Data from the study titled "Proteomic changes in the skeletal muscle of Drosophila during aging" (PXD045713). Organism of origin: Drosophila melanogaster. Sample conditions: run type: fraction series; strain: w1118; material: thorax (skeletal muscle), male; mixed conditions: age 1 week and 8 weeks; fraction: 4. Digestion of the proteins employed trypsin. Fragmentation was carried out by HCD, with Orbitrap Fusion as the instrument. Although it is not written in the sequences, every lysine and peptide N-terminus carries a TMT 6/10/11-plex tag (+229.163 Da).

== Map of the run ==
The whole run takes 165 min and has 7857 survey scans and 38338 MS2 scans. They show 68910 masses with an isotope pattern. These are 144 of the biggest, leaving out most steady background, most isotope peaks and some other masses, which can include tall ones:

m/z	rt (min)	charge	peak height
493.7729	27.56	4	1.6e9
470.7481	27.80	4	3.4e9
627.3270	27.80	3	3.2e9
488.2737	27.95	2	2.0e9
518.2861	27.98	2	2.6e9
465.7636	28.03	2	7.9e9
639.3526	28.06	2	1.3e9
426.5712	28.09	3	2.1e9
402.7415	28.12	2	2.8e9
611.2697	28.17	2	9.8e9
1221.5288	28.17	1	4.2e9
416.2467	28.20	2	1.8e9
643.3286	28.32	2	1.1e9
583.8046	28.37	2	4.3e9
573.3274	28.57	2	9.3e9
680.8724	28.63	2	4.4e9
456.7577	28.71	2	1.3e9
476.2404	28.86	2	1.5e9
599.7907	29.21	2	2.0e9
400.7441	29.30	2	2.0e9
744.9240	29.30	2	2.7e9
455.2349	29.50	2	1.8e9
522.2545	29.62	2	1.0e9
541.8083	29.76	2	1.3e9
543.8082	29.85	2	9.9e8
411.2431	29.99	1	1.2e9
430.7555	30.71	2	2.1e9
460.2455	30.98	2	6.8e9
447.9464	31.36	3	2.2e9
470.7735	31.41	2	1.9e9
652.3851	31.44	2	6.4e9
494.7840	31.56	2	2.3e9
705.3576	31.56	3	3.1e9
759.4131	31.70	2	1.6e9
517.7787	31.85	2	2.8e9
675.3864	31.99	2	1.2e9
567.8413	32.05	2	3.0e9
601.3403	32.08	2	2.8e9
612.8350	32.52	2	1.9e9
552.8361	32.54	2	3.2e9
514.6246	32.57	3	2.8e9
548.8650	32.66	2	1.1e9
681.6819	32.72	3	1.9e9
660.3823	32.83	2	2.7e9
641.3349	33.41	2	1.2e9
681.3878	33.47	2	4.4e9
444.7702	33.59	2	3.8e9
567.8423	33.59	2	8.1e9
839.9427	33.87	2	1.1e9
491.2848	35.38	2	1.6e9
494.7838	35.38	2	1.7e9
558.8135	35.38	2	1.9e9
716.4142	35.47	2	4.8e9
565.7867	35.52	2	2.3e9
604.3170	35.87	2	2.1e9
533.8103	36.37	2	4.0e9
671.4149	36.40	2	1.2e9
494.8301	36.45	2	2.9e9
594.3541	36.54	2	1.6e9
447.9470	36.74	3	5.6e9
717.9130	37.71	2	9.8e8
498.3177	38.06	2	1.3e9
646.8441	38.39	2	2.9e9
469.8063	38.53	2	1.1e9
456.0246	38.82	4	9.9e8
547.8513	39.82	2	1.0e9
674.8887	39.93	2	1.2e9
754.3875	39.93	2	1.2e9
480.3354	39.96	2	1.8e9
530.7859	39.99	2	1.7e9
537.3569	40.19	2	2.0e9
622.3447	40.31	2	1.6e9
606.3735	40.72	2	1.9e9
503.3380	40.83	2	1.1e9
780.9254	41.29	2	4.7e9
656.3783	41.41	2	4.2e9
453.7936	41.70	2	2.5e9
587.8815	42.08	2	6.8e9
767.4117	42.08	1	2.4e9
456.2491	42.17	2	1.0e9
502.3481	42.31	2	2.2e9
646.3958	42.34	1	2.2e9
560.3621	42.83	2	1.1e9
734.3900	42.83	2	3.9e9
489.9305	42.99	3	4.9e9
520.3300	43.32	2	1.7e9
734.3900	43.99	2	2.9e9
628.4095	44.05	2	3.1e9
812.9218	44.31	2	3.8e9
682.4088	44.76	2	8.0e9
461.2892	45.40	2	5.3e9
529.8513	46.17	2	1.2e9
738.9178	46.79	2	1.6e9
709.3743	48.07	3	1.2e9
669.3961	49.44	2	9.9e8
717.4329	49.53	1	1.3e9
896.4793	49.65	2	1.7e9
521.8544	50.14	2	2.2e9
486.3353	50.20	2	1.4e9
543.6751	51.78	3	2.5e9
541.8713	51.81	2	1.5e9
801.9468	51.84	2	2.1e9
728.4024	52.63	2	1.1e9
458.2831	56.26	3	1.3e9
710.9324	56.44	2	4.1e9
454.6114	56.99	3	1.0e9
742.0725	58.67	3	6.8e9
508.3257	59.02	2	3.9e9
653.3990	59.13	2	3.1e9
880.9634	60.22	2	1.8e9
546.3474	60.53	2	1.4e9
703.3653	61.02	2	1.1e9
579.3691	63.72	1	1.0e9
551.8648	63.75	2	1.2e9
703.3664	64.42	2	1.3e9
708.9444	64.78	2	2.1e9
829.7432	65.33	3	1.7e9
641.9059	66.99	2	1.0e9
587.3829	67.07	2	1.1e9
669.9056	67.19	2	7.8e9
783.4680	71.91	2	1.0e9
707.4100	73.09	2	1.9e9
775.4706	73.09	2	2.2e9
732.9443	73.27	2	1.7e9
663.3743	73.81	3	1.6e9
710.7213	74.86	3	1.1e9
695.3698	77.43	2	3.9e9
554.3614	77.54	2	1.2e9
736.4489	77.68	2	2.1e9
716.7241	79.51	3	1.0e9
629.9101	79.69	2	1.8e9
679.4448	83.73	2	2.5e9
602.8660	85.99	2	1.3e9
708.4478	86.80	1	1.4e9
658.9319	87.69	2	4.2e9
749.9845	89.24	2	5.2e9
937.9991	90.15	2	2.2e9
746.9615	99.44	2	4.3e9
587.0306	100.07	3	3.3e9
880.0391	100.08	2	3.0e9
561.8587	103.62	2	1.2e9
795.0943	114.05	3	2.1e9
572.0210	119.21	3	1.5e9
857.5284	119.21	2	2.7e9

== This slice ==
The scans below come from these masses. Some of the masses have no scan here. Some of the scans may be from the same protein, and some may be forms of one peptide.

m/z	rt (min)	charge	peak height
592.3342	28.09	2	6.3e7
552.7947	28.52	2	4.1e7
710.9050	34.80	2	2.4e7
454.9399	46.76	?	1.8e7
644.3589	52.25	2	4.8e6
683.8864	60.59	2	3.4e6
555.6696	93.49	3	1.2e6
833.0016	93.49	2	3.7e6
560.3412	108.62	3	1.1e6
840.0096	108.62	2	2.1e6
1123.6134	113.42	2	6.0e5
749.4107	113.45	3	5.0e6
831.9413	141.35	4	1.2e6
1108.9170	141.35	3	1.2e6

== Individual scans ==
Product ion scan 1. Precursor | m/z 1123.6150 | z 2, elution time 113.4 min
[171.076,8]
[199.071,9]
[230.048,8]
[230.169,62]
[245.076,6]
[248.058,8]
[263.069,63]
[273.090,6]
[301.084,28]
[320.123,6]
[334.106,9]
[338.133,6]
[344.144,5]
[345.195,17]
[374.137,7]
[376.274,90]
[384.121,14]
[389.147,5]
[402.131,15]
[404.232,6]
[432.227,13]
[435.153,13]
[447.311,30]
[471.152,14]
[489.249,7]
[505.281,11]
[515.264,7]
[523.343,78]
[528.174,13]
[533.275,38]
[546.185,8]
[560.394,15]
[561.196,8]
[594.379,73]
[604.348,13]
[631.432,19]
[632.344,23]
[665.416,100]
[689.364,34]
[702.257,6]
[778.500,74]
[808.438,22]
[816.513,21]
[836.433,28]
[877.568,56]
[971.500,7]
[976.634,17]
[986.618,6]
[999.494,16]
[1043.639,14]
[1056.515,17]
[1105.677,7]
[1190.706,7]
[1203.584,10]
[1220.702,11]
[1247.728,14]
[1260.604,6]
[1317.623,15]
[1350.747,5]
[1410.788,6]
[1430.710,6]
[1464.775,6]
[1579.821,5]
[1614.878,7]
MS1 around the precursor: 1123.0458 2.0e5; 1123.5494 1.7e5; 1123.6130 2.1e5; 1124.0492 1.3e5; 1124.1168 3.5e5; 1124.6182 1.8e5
Peptide call: DSTVGFYGFGGIGQAIAK
ID confidence: secure
Peak annotations: 230.169 [whole tag], 345.195 [b1], 376.274 [y1], 404.232 [a2], 432.227 [b2], 447.311 [y2], 505.281 [a3], 515.264 [b3-H2O], 533.275 [b3], 560.394 [y3], 604.348 [a4], 631.432 [y4], 632.344 [b4], 689.364 [b5], 808.438 [a6], 816.513 [y6], 836.433 [b6], 971.500 [a7], 986.618 [y8], 999.494 [b7], 1043.639 [y9], 1056.515 [b8], 1190.706 [y10], 1203.584 [b9], 1247.728 [y11], 1260.604 [b10], 1317.623 [b11], 1410.788 [y12], 1430.710 [b12], 1614.878 [y14]

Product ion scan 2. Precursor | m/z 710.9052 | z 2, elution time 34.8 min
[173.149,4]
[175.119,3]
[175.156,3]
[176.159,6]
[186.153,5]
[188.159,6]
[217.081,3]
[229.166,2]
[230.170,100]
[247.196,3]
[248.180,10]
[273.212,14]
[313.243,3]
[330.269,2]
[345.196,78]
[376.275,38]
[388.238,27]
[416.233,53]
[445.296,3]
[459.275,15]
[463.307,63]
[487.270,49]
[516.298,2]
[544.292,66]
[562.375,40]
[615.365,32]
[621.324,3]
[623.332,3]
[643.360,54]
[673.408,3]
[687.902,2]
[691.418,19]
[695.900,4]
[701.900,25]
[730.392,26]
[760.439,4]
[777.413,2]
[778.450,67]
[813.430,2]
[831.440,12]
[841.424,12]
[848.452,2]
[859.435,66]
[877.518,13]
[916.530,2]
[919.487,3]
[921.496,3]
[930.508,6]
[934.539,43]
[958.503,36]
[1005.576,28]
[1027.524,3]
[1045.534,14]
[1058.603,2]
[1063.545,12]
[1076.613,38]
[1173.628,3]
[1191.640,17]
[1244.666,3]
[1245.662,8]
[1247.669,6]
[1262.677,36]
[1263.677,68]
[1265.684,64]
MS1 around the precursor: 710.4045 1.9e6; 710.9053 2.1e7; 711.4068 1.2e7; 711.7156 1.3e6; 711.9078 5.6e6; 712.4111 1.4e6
Peptide call: DAAGVSEVSK
ID confidence: secure
Peak annotations: 217.081 [internal SE], 230.170 [whole tag], 345.196 [b1], 376.275 [y1], 388.238 [a2], 416.233 [b2], 445.296 [y2-H2O], 459.275 [a3], 463.307 [y2], 487.270 [b3], 516.298 [a4], 544.292 [b4], 562.375 [y3], 615.365 [a5], 643.360 [b5], 673.408 [y4-H2O], 691.418 [y4], 701.900 [precursor-H2O^2+], 730.392 [b6], 760.439 [y5-H2O], 778.450 [y5], 831.440 [a7], 841.424 [b7-H2O], 859.435 [b7], 877.518 [y6], 916.530 [y7-H2O], 930.508 [a8], 934.539 [y7], 958.503 [b8], 1005.576 [y8], 1027.524 [b9-H2O], 1045.534 [b9], 1058.603 [y9-H2O], 1076.613 [y9]

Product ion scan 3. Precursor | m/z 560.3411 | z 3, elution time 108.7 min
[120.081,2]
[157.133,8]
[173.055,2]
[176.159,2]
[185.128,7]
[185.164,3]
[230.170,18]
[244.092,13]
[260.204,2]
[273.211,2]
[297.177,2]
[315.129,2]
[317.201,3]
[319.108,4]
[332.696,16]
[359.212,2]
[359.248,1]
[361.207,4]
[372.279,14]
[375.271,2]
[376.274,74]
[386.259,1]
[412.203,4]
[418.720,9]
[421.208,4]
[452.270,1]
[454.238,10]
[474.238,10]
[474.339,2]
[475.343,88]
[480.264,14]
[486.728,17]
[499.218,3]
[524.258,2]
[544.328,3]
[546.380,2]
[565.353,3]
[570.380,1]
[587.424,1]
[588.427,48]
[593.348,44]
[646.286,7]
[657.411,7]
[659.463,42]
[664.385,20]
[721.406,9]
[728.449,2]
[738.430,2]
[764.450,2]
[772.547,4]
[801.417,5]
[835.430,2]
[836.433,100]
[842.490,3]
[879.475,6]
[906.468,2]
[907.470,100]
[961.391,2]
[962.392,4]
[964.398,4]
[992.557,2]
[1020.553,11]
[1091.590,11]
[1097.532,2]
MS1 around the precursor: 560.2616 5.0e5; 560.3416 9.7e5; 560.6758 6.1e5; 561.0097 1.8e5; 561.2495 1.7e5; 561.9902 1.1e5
Peptide call: SYLAGDALALVK
ID confidence: secure
Peak annotations: 157.133 [internal LA-CO], 173.055 [internal GD], 185.128 [internal LA], 230.170 [whole tag], 244.092 [internal AGD], 315.129 [internal AGDA], 317.201 [b1], 359.248 [y1-NH3], 376.274 [y1], 452.270 [a2], 475.343 [y2], 480.264 [b2], 565.353 [a3], 588.427 [y3], 593.348 [b3], 659.463 [y4], 664.385 [b4], 721.406 [b5], 772.547 [y5], 836.433 [b6], 879.475 [a7], 907.470 [b7], 992.557 [a8], 1020.553 [b8], 1091.590 [b9]

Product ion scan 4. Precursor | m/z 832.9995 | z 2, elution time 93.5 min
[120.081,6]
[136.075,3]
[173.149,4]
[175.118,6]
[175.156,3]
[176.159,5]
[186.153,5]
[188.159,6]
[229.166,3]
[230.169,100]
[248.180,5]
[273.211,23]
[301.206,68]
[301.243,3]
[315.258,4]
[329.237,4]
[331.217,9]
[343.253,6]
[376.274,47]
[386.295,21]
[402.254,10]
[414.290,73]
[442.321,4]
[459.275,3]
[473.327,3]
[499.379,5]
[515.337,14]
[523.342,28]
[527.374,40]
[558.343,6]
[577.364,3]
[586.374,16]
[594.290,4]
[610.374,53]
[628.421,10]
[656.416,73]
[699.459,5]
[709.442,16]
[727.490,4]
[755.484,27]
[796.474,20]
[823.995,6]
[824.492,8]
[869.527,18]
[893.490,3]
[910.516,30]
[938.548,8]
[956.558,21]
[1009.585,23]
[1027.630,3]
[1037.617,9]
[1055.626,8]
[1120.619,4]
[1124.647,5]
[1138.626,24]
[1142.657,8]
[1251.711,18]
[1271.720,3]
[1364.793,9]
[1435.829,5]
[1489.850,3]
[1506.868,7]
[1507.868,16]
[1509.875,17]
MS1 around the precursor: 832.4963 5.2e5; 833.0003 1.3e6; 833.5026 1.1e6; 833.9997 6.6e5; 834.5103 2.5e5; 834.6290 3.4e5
Peptide call: AIIEVNSVSFK
ID confidence: secure
Peak annotations: 120.081 [imm F], 230.169 [whole tag], 273.211 [a1], 301.206 [b1], 376.274 [y1], 386.295 [a2], 414.290 [b2], 499.379 [a3], 523.342 [y2], 527.374 [b3], 610.374 [y3], 628.421 [a4], 656.416 [b4], 709.442 [y4], 727.490 [a5], 755.484 [b5], 796.474 [y5], 823.995 [precursor-H2O^2+], 824.492 [precursor-NH3^2+], 869.527 [b6], 893.490 [y6-NH3], 910.516 [y6], 938.548 [b7-H2O], 956.558 [b7], 1009.585 [y7], 1027.630 [a8], 1037.617 [b8-H2O], 1055.626 [b8], 1120.619 [y8-H2O], 1124.647 [b9-H2O], 1138.626 [y8], 1142.657 [b9], 1251.711 [y9], 1271.720 [b10-H2O], 1364.793 [y10]

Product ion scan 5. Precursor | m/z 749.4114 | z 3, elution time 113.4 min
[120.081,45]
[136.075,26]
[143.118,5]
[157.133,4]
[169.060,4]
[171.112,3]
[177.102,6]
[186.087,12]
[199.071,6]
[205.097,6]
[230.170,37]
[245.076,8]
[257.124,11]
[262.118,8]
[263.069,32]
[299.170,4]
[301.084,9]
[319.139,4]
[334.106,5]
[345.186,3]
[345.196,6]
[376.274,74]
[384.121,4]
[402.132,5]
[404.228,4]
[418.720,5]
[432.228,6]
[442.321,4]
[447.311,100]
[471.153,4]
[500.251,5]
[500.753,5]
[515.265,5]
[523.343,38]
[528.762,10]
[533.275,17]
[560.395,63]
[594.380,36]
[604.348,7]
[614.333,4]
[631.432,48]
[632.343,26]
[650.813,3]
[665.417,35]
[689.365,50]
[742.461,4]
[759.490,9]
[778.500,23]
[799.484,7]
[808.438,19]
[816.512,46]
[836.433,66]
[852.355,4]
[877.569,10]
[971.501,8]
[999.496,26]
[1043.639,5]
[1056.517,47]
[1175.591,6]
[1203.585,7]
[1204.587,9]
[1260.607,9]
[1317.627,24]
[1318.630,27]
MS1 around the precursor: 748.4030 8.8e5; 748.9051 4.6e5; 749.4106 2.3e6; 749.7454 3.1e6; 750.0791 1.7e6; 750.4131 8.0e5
The same neutral mass as scan 1, in a different charge state and at about the same time. Recurring here: that scan's b10, b11, y1, y2, y3, y4, y6 and y9.
Peptide call: DSTVGFYGFGGIGQAIAK
ID confidence: secure
Peak annotations: 120.081 [imm F], 136.075 [imm Y], 143.118 [internal GI-CO], 171.112 [internal GI], 177.102 [internal GF-CO], 186.087 [internal GQ], 205.097 [internal GF], 230.170 [whole tag], 257.124 [internal GQA], 262.118 [internal GFG], 299.170 [internal IGQ], 319.139 [internal GFGG], 345.196 [b1], 376.274 [y1], 432.228 [b2], 447.311 [y2], 515.265 [b3-H2O], 533.275 [b3], 560.395 [y3], 604.348 [a4], 614.333 [b4-H2O], 631.432 [y4], 632.343 [b4], 689.365 [b5], 742.461 [y5-NH3], 759.490 [y5], 799.484 [y6-NH3], 808.438 [a6], 816.512 [y6], 836.433 [b6], 971.501 [a7], 999.496 [b7], 1043.639 [y9], 1056.517 [b8], 1175.591 [a9], 1203.585 [b9], 1204.587 [b9 isotope], 1260.607 [b10], 1317.627 [b11], 1318.630 [b11 isotope]

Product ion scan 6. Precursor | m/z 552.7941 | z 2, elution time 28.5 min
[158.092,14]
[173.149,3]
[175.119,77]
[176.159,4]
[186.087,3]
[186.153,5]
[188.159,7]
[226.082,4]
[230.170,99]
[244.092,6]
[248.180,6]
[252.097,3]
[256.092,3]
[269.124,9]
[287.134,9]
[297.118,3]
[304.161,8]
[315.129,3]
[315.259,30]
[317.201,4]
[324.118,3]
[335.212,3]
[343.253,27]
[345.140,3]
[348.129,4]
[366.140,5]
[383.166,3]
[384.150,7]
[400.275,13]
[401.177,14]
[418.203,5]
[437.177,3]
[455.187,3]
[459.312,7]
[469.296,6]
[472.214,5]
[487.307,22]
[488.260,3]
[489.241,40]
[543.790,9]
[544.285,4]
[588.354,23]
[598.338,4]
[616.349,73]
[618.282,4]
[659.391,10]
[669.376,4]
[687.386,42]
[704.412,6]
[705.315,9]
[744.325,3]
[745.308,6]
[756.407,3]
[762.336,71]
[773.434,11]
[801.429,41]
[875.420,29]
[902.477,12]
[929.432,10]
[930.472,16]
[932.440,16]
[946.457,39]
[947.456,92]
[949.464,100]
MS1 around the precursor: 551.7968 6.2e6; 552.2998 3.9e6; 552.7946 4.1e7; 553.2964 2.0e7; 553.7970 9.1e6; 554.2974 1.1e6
Peptide call: IGSEANER
ID confidence: secure
Peak annotations: 158.092 [y1-NH3], 175.119 [y1], 186.087 [internal AN], 226.082 [internal NE-H2O], 230.170 [whole tag], 244.092 [internal NE], 287.134 [y2-NH3], 297.118 [internal EAN-H2O], 304.161 [y2], 315.129 [internal EAN], 315.259 [a1], 343.253 [b1], 345.140 [internal GSEA], 400.275 [b2], 401.177 [y3-NH3], 418.203 [y3], 459.312 [a3], 469.296 [b3-H2O], 472.214 [y4-NH3], 487.307 [b3], 489.241 [y4], 543.790 [precursor-H2O^2+], 544.285 [precursor-NH3^2+], 588.354 [a4], 598.338 [b4-H2O], 616.349 [b4], 618.282 [y5], 659.391 [a5], 669.376 [b5-H2O], 687.386 [b5], 705.315 [y6], 744.325 [y7-H2O], 745.308 [y7-NH3], 762.336 [y7], 773.434 [a6], 801.429 [b6], 902.477 [a7], 930.472 [b7]

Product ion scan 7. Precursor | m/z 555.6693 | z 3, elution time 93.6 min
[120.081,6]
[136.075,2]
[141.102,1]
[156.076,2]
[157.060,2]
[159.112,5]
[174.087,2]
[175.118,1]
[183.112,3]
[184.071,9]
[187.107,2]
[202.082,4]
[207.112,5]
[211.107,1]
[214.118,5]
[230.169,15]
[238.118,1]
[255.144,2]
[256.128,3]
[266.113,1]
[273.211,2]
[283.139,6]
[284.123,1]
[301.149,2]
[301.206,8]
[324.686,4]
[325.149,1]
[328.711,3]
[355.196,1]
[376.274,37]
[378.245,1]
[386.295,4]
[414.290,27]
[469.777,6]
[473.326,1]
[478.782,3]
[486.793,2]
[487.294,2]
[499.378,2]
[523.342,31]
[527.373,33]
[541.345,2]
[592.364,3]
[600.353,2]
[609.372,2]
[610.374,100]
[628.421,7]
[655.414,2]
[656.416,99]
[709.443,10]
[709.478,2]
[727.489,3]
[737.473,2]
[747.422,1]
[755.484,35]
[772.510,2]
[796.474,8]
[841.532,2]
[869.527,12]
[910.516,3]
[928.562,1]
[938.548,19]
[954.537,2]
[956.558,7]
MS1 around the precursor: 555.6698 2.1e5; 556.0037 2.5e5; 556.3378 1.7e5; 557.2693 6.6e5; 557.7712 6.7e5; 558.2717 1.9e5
The same neutral mass as scan 4, at another charge and at about the same time. Recurring here: that scan's b6, b7, y1, y2, y3, y4, y5 and y6.
Peptide call: AIIEVNSVSFK
ID confidence: secure
Peak annotations: 120.081 [imm F], 159.112 [internal SV-CO], 174.087 [internal NS-CO], 184.071 [internal NS-H2O], 187.107 [internal SV], 202.082 [internal NS], 214.118 [internal VN], 230.169 [whole tag], 273.211 [a1], 283.139 [internal VNS-H2O], 301.149 [internal VNS], 301.206 [b1], 376.274 [y1], 386.295 [a2], 414.290 [b2], 499.378 [a3], 523.342 [y2], 527.373 [b3], 592.364 [y3-H2O], 610.374 [y3], 628.421 [a4], 656.416 [b4], 709.443 [y4], 727.489 [a5], 737.473 [b5-H2O], 755.484 [b5], 796.474 [y5], 841.532 [a6], 869.527 [b6], 910.516 [y6], 928.562 [a7], 938.548 [b7-H2O], 956.558 [b7]

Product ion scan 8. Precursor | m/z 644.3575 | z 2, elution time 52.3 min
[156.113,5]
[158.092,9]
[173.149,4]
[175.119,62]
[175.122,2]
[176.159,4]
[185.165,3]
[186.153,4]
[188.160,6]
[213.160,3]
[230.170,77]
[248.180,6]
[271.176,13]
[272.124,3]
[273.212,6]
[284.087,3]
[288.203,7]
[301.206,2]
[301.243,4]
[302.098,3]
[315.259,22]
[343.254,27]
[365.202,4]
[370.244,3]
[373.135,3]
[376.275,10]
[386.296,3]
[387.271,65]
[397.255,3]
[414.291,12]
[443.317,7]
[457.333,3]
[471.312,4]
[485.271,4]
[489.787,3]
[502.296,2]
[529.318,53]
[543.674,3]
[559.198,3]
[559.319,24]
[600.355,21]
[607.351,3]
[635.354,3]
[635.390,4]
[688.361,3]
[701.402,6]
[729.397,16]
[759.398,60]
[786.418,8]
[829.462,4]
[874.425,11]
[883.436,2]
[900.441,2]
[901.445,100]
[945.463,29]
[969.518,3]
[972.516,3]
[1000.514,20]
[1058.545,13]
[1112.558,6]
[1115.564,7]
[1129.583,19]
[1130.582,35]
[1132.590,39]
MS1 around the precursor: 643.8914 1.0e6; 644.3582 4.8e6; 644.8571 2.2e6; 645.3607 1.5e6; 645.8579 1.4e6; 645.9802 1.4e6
Peptide call: IADGAEDVIR
ID confidence: favoured
Peak annotations: 158.092 [y1-NH3], 175.119 [y1], 185.165 [internal VI-CO], 213.160 [internal VI], 230.170 [whole tag], 271.176 [y2-NH3], 288.203 [y2], 315.259 [a1], 343.254 [b1], 370.244 [y3-NH3], 373.135 [internal DGAE], 386.296 [a2], 387.271 [y3], 414.291 [b2], 485.271 [y4-NH3], 502.296 [y4], 529.318 [b3], 635.354 [precursor-H2O^2+], 759.398 [y7], 786.418 [b6], 874.425 [y8], 883.436 [b7-H2O], 901.445 [b7], 945.463 [y9], 972.516 [a8], 1000.514 [b8]

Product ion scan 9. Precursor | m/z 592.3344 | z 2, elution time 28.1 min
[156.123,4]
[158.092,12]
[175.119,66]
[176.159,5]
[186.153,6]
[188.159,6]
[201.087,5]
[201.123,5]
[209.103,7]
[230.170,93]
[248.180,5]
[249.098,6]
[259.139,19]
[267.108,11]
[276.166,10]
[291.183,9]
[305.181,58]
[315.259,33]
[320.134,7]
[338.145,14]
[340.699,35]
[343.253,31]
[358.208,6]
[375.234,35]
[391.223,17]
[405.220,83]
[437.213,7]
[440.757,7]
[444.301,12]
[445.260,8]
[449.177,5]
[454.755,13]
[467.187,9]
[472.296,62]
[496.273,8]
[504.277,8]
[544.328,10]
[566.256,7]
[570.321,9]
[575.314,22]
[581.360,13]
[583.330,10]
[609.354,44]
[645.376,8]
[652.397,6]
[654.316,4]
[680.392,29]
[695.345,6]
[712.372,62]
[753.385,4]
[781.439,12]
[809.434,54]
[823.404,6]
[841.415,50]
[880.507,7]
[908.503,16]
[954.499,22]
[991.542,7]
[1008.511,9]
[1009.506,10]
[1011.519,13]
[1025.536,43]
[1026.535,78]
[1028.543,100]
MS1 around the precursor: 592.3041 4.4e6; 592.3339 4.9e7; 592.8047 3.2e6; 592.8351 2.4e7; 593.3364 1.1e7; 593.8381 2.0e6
Peptide call: IEHAEVTR
ID confidence: secure
Peak annotations: 158.092 [y1-NH3], 175.119 [y1], 201.087 [internal AE], 201.123 [internal VT], 209.103 [internal HA], 230.170 [whole tag], 249.098 [internal EH-H2O], 259.139 [y2-NH3], 267.108 [internal EH], 276.166 [y2], 315.259 [a1], 320.134 [internal EHA-H2O], 338.145 [internal EHA], 340.699 [b4^2+], 343.253 [b1], 358.208 [y3-NH3], 375.234 [y3], 405.220 [b5^2+], 437.213 [internal HAEV], 444.301 [a2], 454.755 [b6^2+], 467.187 [internal EHAE], 472.296 [b2], 496.273 [b7-H2O^2+], 504.277 [y4], 575.314 [y5], 581.360 [a3], 583.330 [precursor-H2O^2+], 609.354 [b3], 652.397 [a4], 680.392 [b4], 695.345 [y6-NH3], 712.372 [y6], 781.439 [a5], 809.434 [b5], 823.404 [y7-H2O], 841.415 [y7], 880.507 [a6], 908.503 [b6], 991.542 [b7-H2O]

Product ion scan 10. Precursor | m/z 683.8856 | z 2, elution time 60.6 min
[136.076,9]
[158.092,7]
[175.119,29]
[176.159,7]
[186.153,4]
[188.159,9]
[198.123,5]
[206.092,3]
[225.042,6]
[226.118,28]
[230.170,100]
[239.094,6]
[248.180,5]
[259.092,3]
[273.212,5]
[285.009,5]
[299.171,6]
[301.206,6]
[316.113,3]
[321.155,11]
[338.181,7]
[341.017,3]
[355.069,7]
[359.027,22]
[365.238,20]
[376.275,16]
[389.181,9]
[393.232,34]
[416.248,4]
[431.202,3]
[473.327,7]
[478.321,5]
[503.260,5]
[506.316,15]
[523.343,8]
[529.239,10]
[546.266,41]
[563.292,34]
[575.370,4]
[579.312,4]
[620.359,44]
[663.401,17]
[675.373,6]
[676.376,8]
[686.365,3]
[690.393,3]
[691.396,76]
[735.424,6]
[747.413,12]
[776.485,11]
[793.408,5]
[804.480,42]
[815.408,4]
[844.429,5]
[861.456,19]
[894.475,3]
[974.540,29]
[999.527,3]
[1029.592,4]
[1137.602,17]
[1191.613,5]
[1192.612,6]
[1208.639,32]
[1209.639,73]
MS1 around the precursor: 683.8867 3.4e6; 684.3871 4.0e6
Peptide call: YLNAIPQYR
ID confidence: secure
Peak annotations: 136.076 [imm Y], 158.092 [y1-NH3], 175.119 [y1], 198.123 [internal PQ-CO], 226.118 [internal PQ], 230.170 [whole tag], 299.171 [internal LNA], 321.155 [y2-NH3], 338.181 [y2], 365.238 [a1], 389.181 [internal PQY], 393.232 [b1], 478.321 [a2], 506.316 [b2], 546.266 [y4-NH3], 563.292 [y4], 620.359 [b3], 663.401 [a4], 675.373 [precursor-NH3^2+], 676.376 [y5], 691.396 [b4], 747.413 [y6], 776.485 [a5], 804.480 [b5], 844.429 [y7-NH3], 861.456 [y7], 974.540 [y8], 1029.592 [b7]

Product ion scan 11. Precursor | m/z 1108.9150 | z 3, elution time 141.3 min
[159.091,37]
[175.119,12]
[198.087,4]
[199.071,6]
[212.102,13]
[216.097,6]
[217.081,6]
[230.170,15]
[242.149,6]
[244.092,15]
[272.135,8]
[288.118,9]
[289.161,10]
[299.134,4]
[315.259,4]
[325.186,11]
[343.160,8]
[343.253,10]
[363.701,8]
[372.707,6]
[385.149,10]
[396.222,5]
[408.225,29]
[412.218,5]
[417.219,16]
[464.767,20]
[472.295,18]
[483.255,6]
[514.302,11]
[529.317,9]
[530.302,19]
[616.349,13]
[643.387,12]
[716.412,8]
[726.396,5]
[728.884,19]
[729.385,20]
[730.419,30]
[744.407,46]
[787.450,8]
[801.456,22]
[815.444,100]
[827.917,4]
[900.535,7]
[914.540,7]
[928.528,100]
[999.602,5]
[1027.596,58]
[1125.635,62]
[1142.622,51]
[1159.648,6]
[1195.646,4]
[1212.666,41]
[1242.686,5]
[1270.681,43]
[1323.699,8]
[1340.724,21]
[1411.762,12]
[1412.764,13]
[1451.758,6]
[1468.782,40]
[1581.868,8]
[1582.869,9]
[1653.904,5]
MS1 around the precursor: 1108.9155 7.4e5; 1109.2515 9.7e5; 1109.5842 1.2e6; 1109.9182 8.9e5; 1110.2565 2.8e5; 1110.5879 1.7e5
Peptide call: LEGSQALVDQWSEALGAQSPNLASLLQNR
ID confidence: secure
Peak annotations: 159.091 [imm W], 175.119 [y1], 198.087 [internal SQ-H2O], 199.071 [internal SE-H2O], 212.102 [internal PN], 216.097 [internal SQ], 217.081 [internal SE], 230.170 [whole tag], 242.149 [internal LQ], 244.092 [internal DQ], 272.135 [y2-NH3], 288.118 [internal SEA], 289.161 [y2], 299.134 [internal SPN], 315.259 [a1], 325.186 [internal PNL], 343.160 [internal VDQ], 343.253 [b1], 396.222 [internal PNLA], 412.218 [internal SPNL], 417.219 [y3], 472.295 [b2], 483.255 [internal PNLAS], 529.317 [b3], 530.302 [y4], 616.349 [b4], 643.387 [y5], 716.412 [a5], 726.396 [b5-H2O], 730.419 [y6], 744.407 [b5], 787.450 [a6], 801.456 [y7], 815.444 [b6], 900.535 [a7], 914.540 [y8], 928.528 [b7], 999.602 [a8], 1027.596 [b8], 1125.635 [y10], 1142.622 [b9], 1195.646 [y11-NH3], 1212.666 [y11], 1242.686 [a10], 1270.681 [b10], 1323.699 [y12-NH3], 1340.724 [y12], 1411.762 [y13], 1412.764 [y13 isotope], 1451.758 [y14-NH3], 1468.782 [y14], 1581.868 [y15], 1582.869 [y15 isotope]

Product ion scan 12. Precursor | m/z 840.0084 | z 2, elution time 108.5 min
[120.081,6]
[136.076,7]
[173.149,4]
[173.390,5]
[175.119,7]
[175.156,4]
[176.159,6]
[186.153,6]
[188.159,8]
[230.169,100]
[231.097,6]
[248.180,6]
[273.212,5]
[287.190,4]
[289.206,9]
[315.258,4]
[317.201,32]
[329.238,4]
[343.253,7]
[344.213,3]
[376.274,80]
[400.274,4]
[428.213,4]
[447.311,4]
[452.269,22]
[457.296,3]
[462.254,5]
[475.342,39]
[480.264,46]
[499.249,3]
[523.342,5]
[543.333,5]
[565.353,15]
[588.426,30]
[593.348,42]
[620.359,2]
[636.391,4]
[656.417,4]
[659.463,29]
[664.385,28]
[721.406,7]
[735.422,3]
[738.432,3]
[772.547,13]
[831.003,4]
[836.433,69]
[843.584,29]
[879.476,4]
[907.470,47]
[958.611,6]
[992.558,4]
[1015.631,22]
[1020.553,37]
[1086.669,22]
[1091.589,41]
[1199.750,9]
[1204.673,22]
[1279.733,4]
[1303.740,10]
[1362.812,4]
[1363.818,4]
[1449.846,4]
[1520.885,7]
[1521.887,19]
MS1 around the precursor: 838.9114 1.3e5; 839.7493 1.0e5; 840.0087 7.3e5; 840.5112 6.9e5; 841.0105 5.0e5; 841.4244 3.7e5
The same neutral mass as scan 3, in a different charge state and at about the same time. Shared peaks include scan 3's b7, b8, b9, y1, y2, y3, y4 and y5.
Peptide call: SYLAGDALALVK
ID confidence: secure
Peak annotations: 136.076 [imm Y], 230.169 [whole tag], 289.206 [a1], 317.201 [b1], 376.274 [y1], 452.269 [a2], 462.254 [b2-H2O], 475.342 [y2], 480.264 [b2], 565.353 [a3], 588.426 [y3], 593.348 [b3], 636.391 [a4], 659.463 [y4], 664.385 [b4], 721.406 [b5], 772.547 [y5], 831.003 [precursor-H2O^2+], 836.433 [b6], 843.584 [y6], 879.476 [a7], 907.470 [b7], 958.611 [y7], 992.558 [a8], 1015.631 [y8], 1020.553 [b8], 1086.669 [y9], 1091.589 [b9], 1199.750 [y10], 1204.673 [b10], 1303.740 [b11], 1362.812 [y11], 1363.818 [y11 isotope]

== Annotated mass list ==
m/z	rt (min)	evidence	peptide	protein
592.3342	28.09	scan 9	IEHAEVTR	PIG-B
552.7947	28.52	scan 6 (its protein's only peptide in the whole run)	IGSEANER	Ipp (rests on one peptide)
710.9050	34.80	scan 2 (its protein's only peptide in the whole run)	DAAGVSEVSK	Nup154 (rests on one peptide)
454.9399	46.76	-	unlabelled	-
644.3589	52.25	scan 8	IADGAEDVIR (uncertain)	-
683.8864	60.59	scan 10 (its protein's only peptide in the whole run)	YLNAIPQYR	Sid (rests on one peptide)
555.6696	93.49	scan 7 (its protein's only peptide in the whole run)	AIIEVNSVSFK	RE18590p (Q86P20) (rests on one peptide)
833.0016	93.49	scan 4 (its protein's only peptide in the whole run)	AIIEVNSVSFK	RE18590p (Q86P20) (rests on one peptide)
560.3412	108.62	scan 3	SYLAGDALALVK	ORF
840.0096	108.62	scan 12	SYLAGDALALVK	ORF
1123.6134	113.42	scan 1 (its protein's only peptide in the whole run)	DSTVGFYGFGGIGQAIAK	Glyoxylate reductase/hydroxypyruvate reductase (C6TP73) (rests on one peptide)
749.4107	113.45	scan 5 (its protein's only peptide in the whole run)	DSTVGFYGFGGIGQAIAK	Glyoxylate reductase/hydroxypyruvate reductase (C6TP73) (rests on one peptide)
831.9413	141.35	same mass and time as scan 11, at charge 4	LEGSQALVDQWSEALGAQSPNLASLLQNR	PIG-B
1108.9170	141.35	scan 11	LEGSQALVDQWSEALGAQSPNLASLLQNR	PIG-B

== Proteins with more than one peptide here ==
- Scans 9 and 11: 2 peptides of GPI mannosyltransferase 3 (PIG-B, Q9VZM5). These scans cover residues 470-506 of its 561 residues.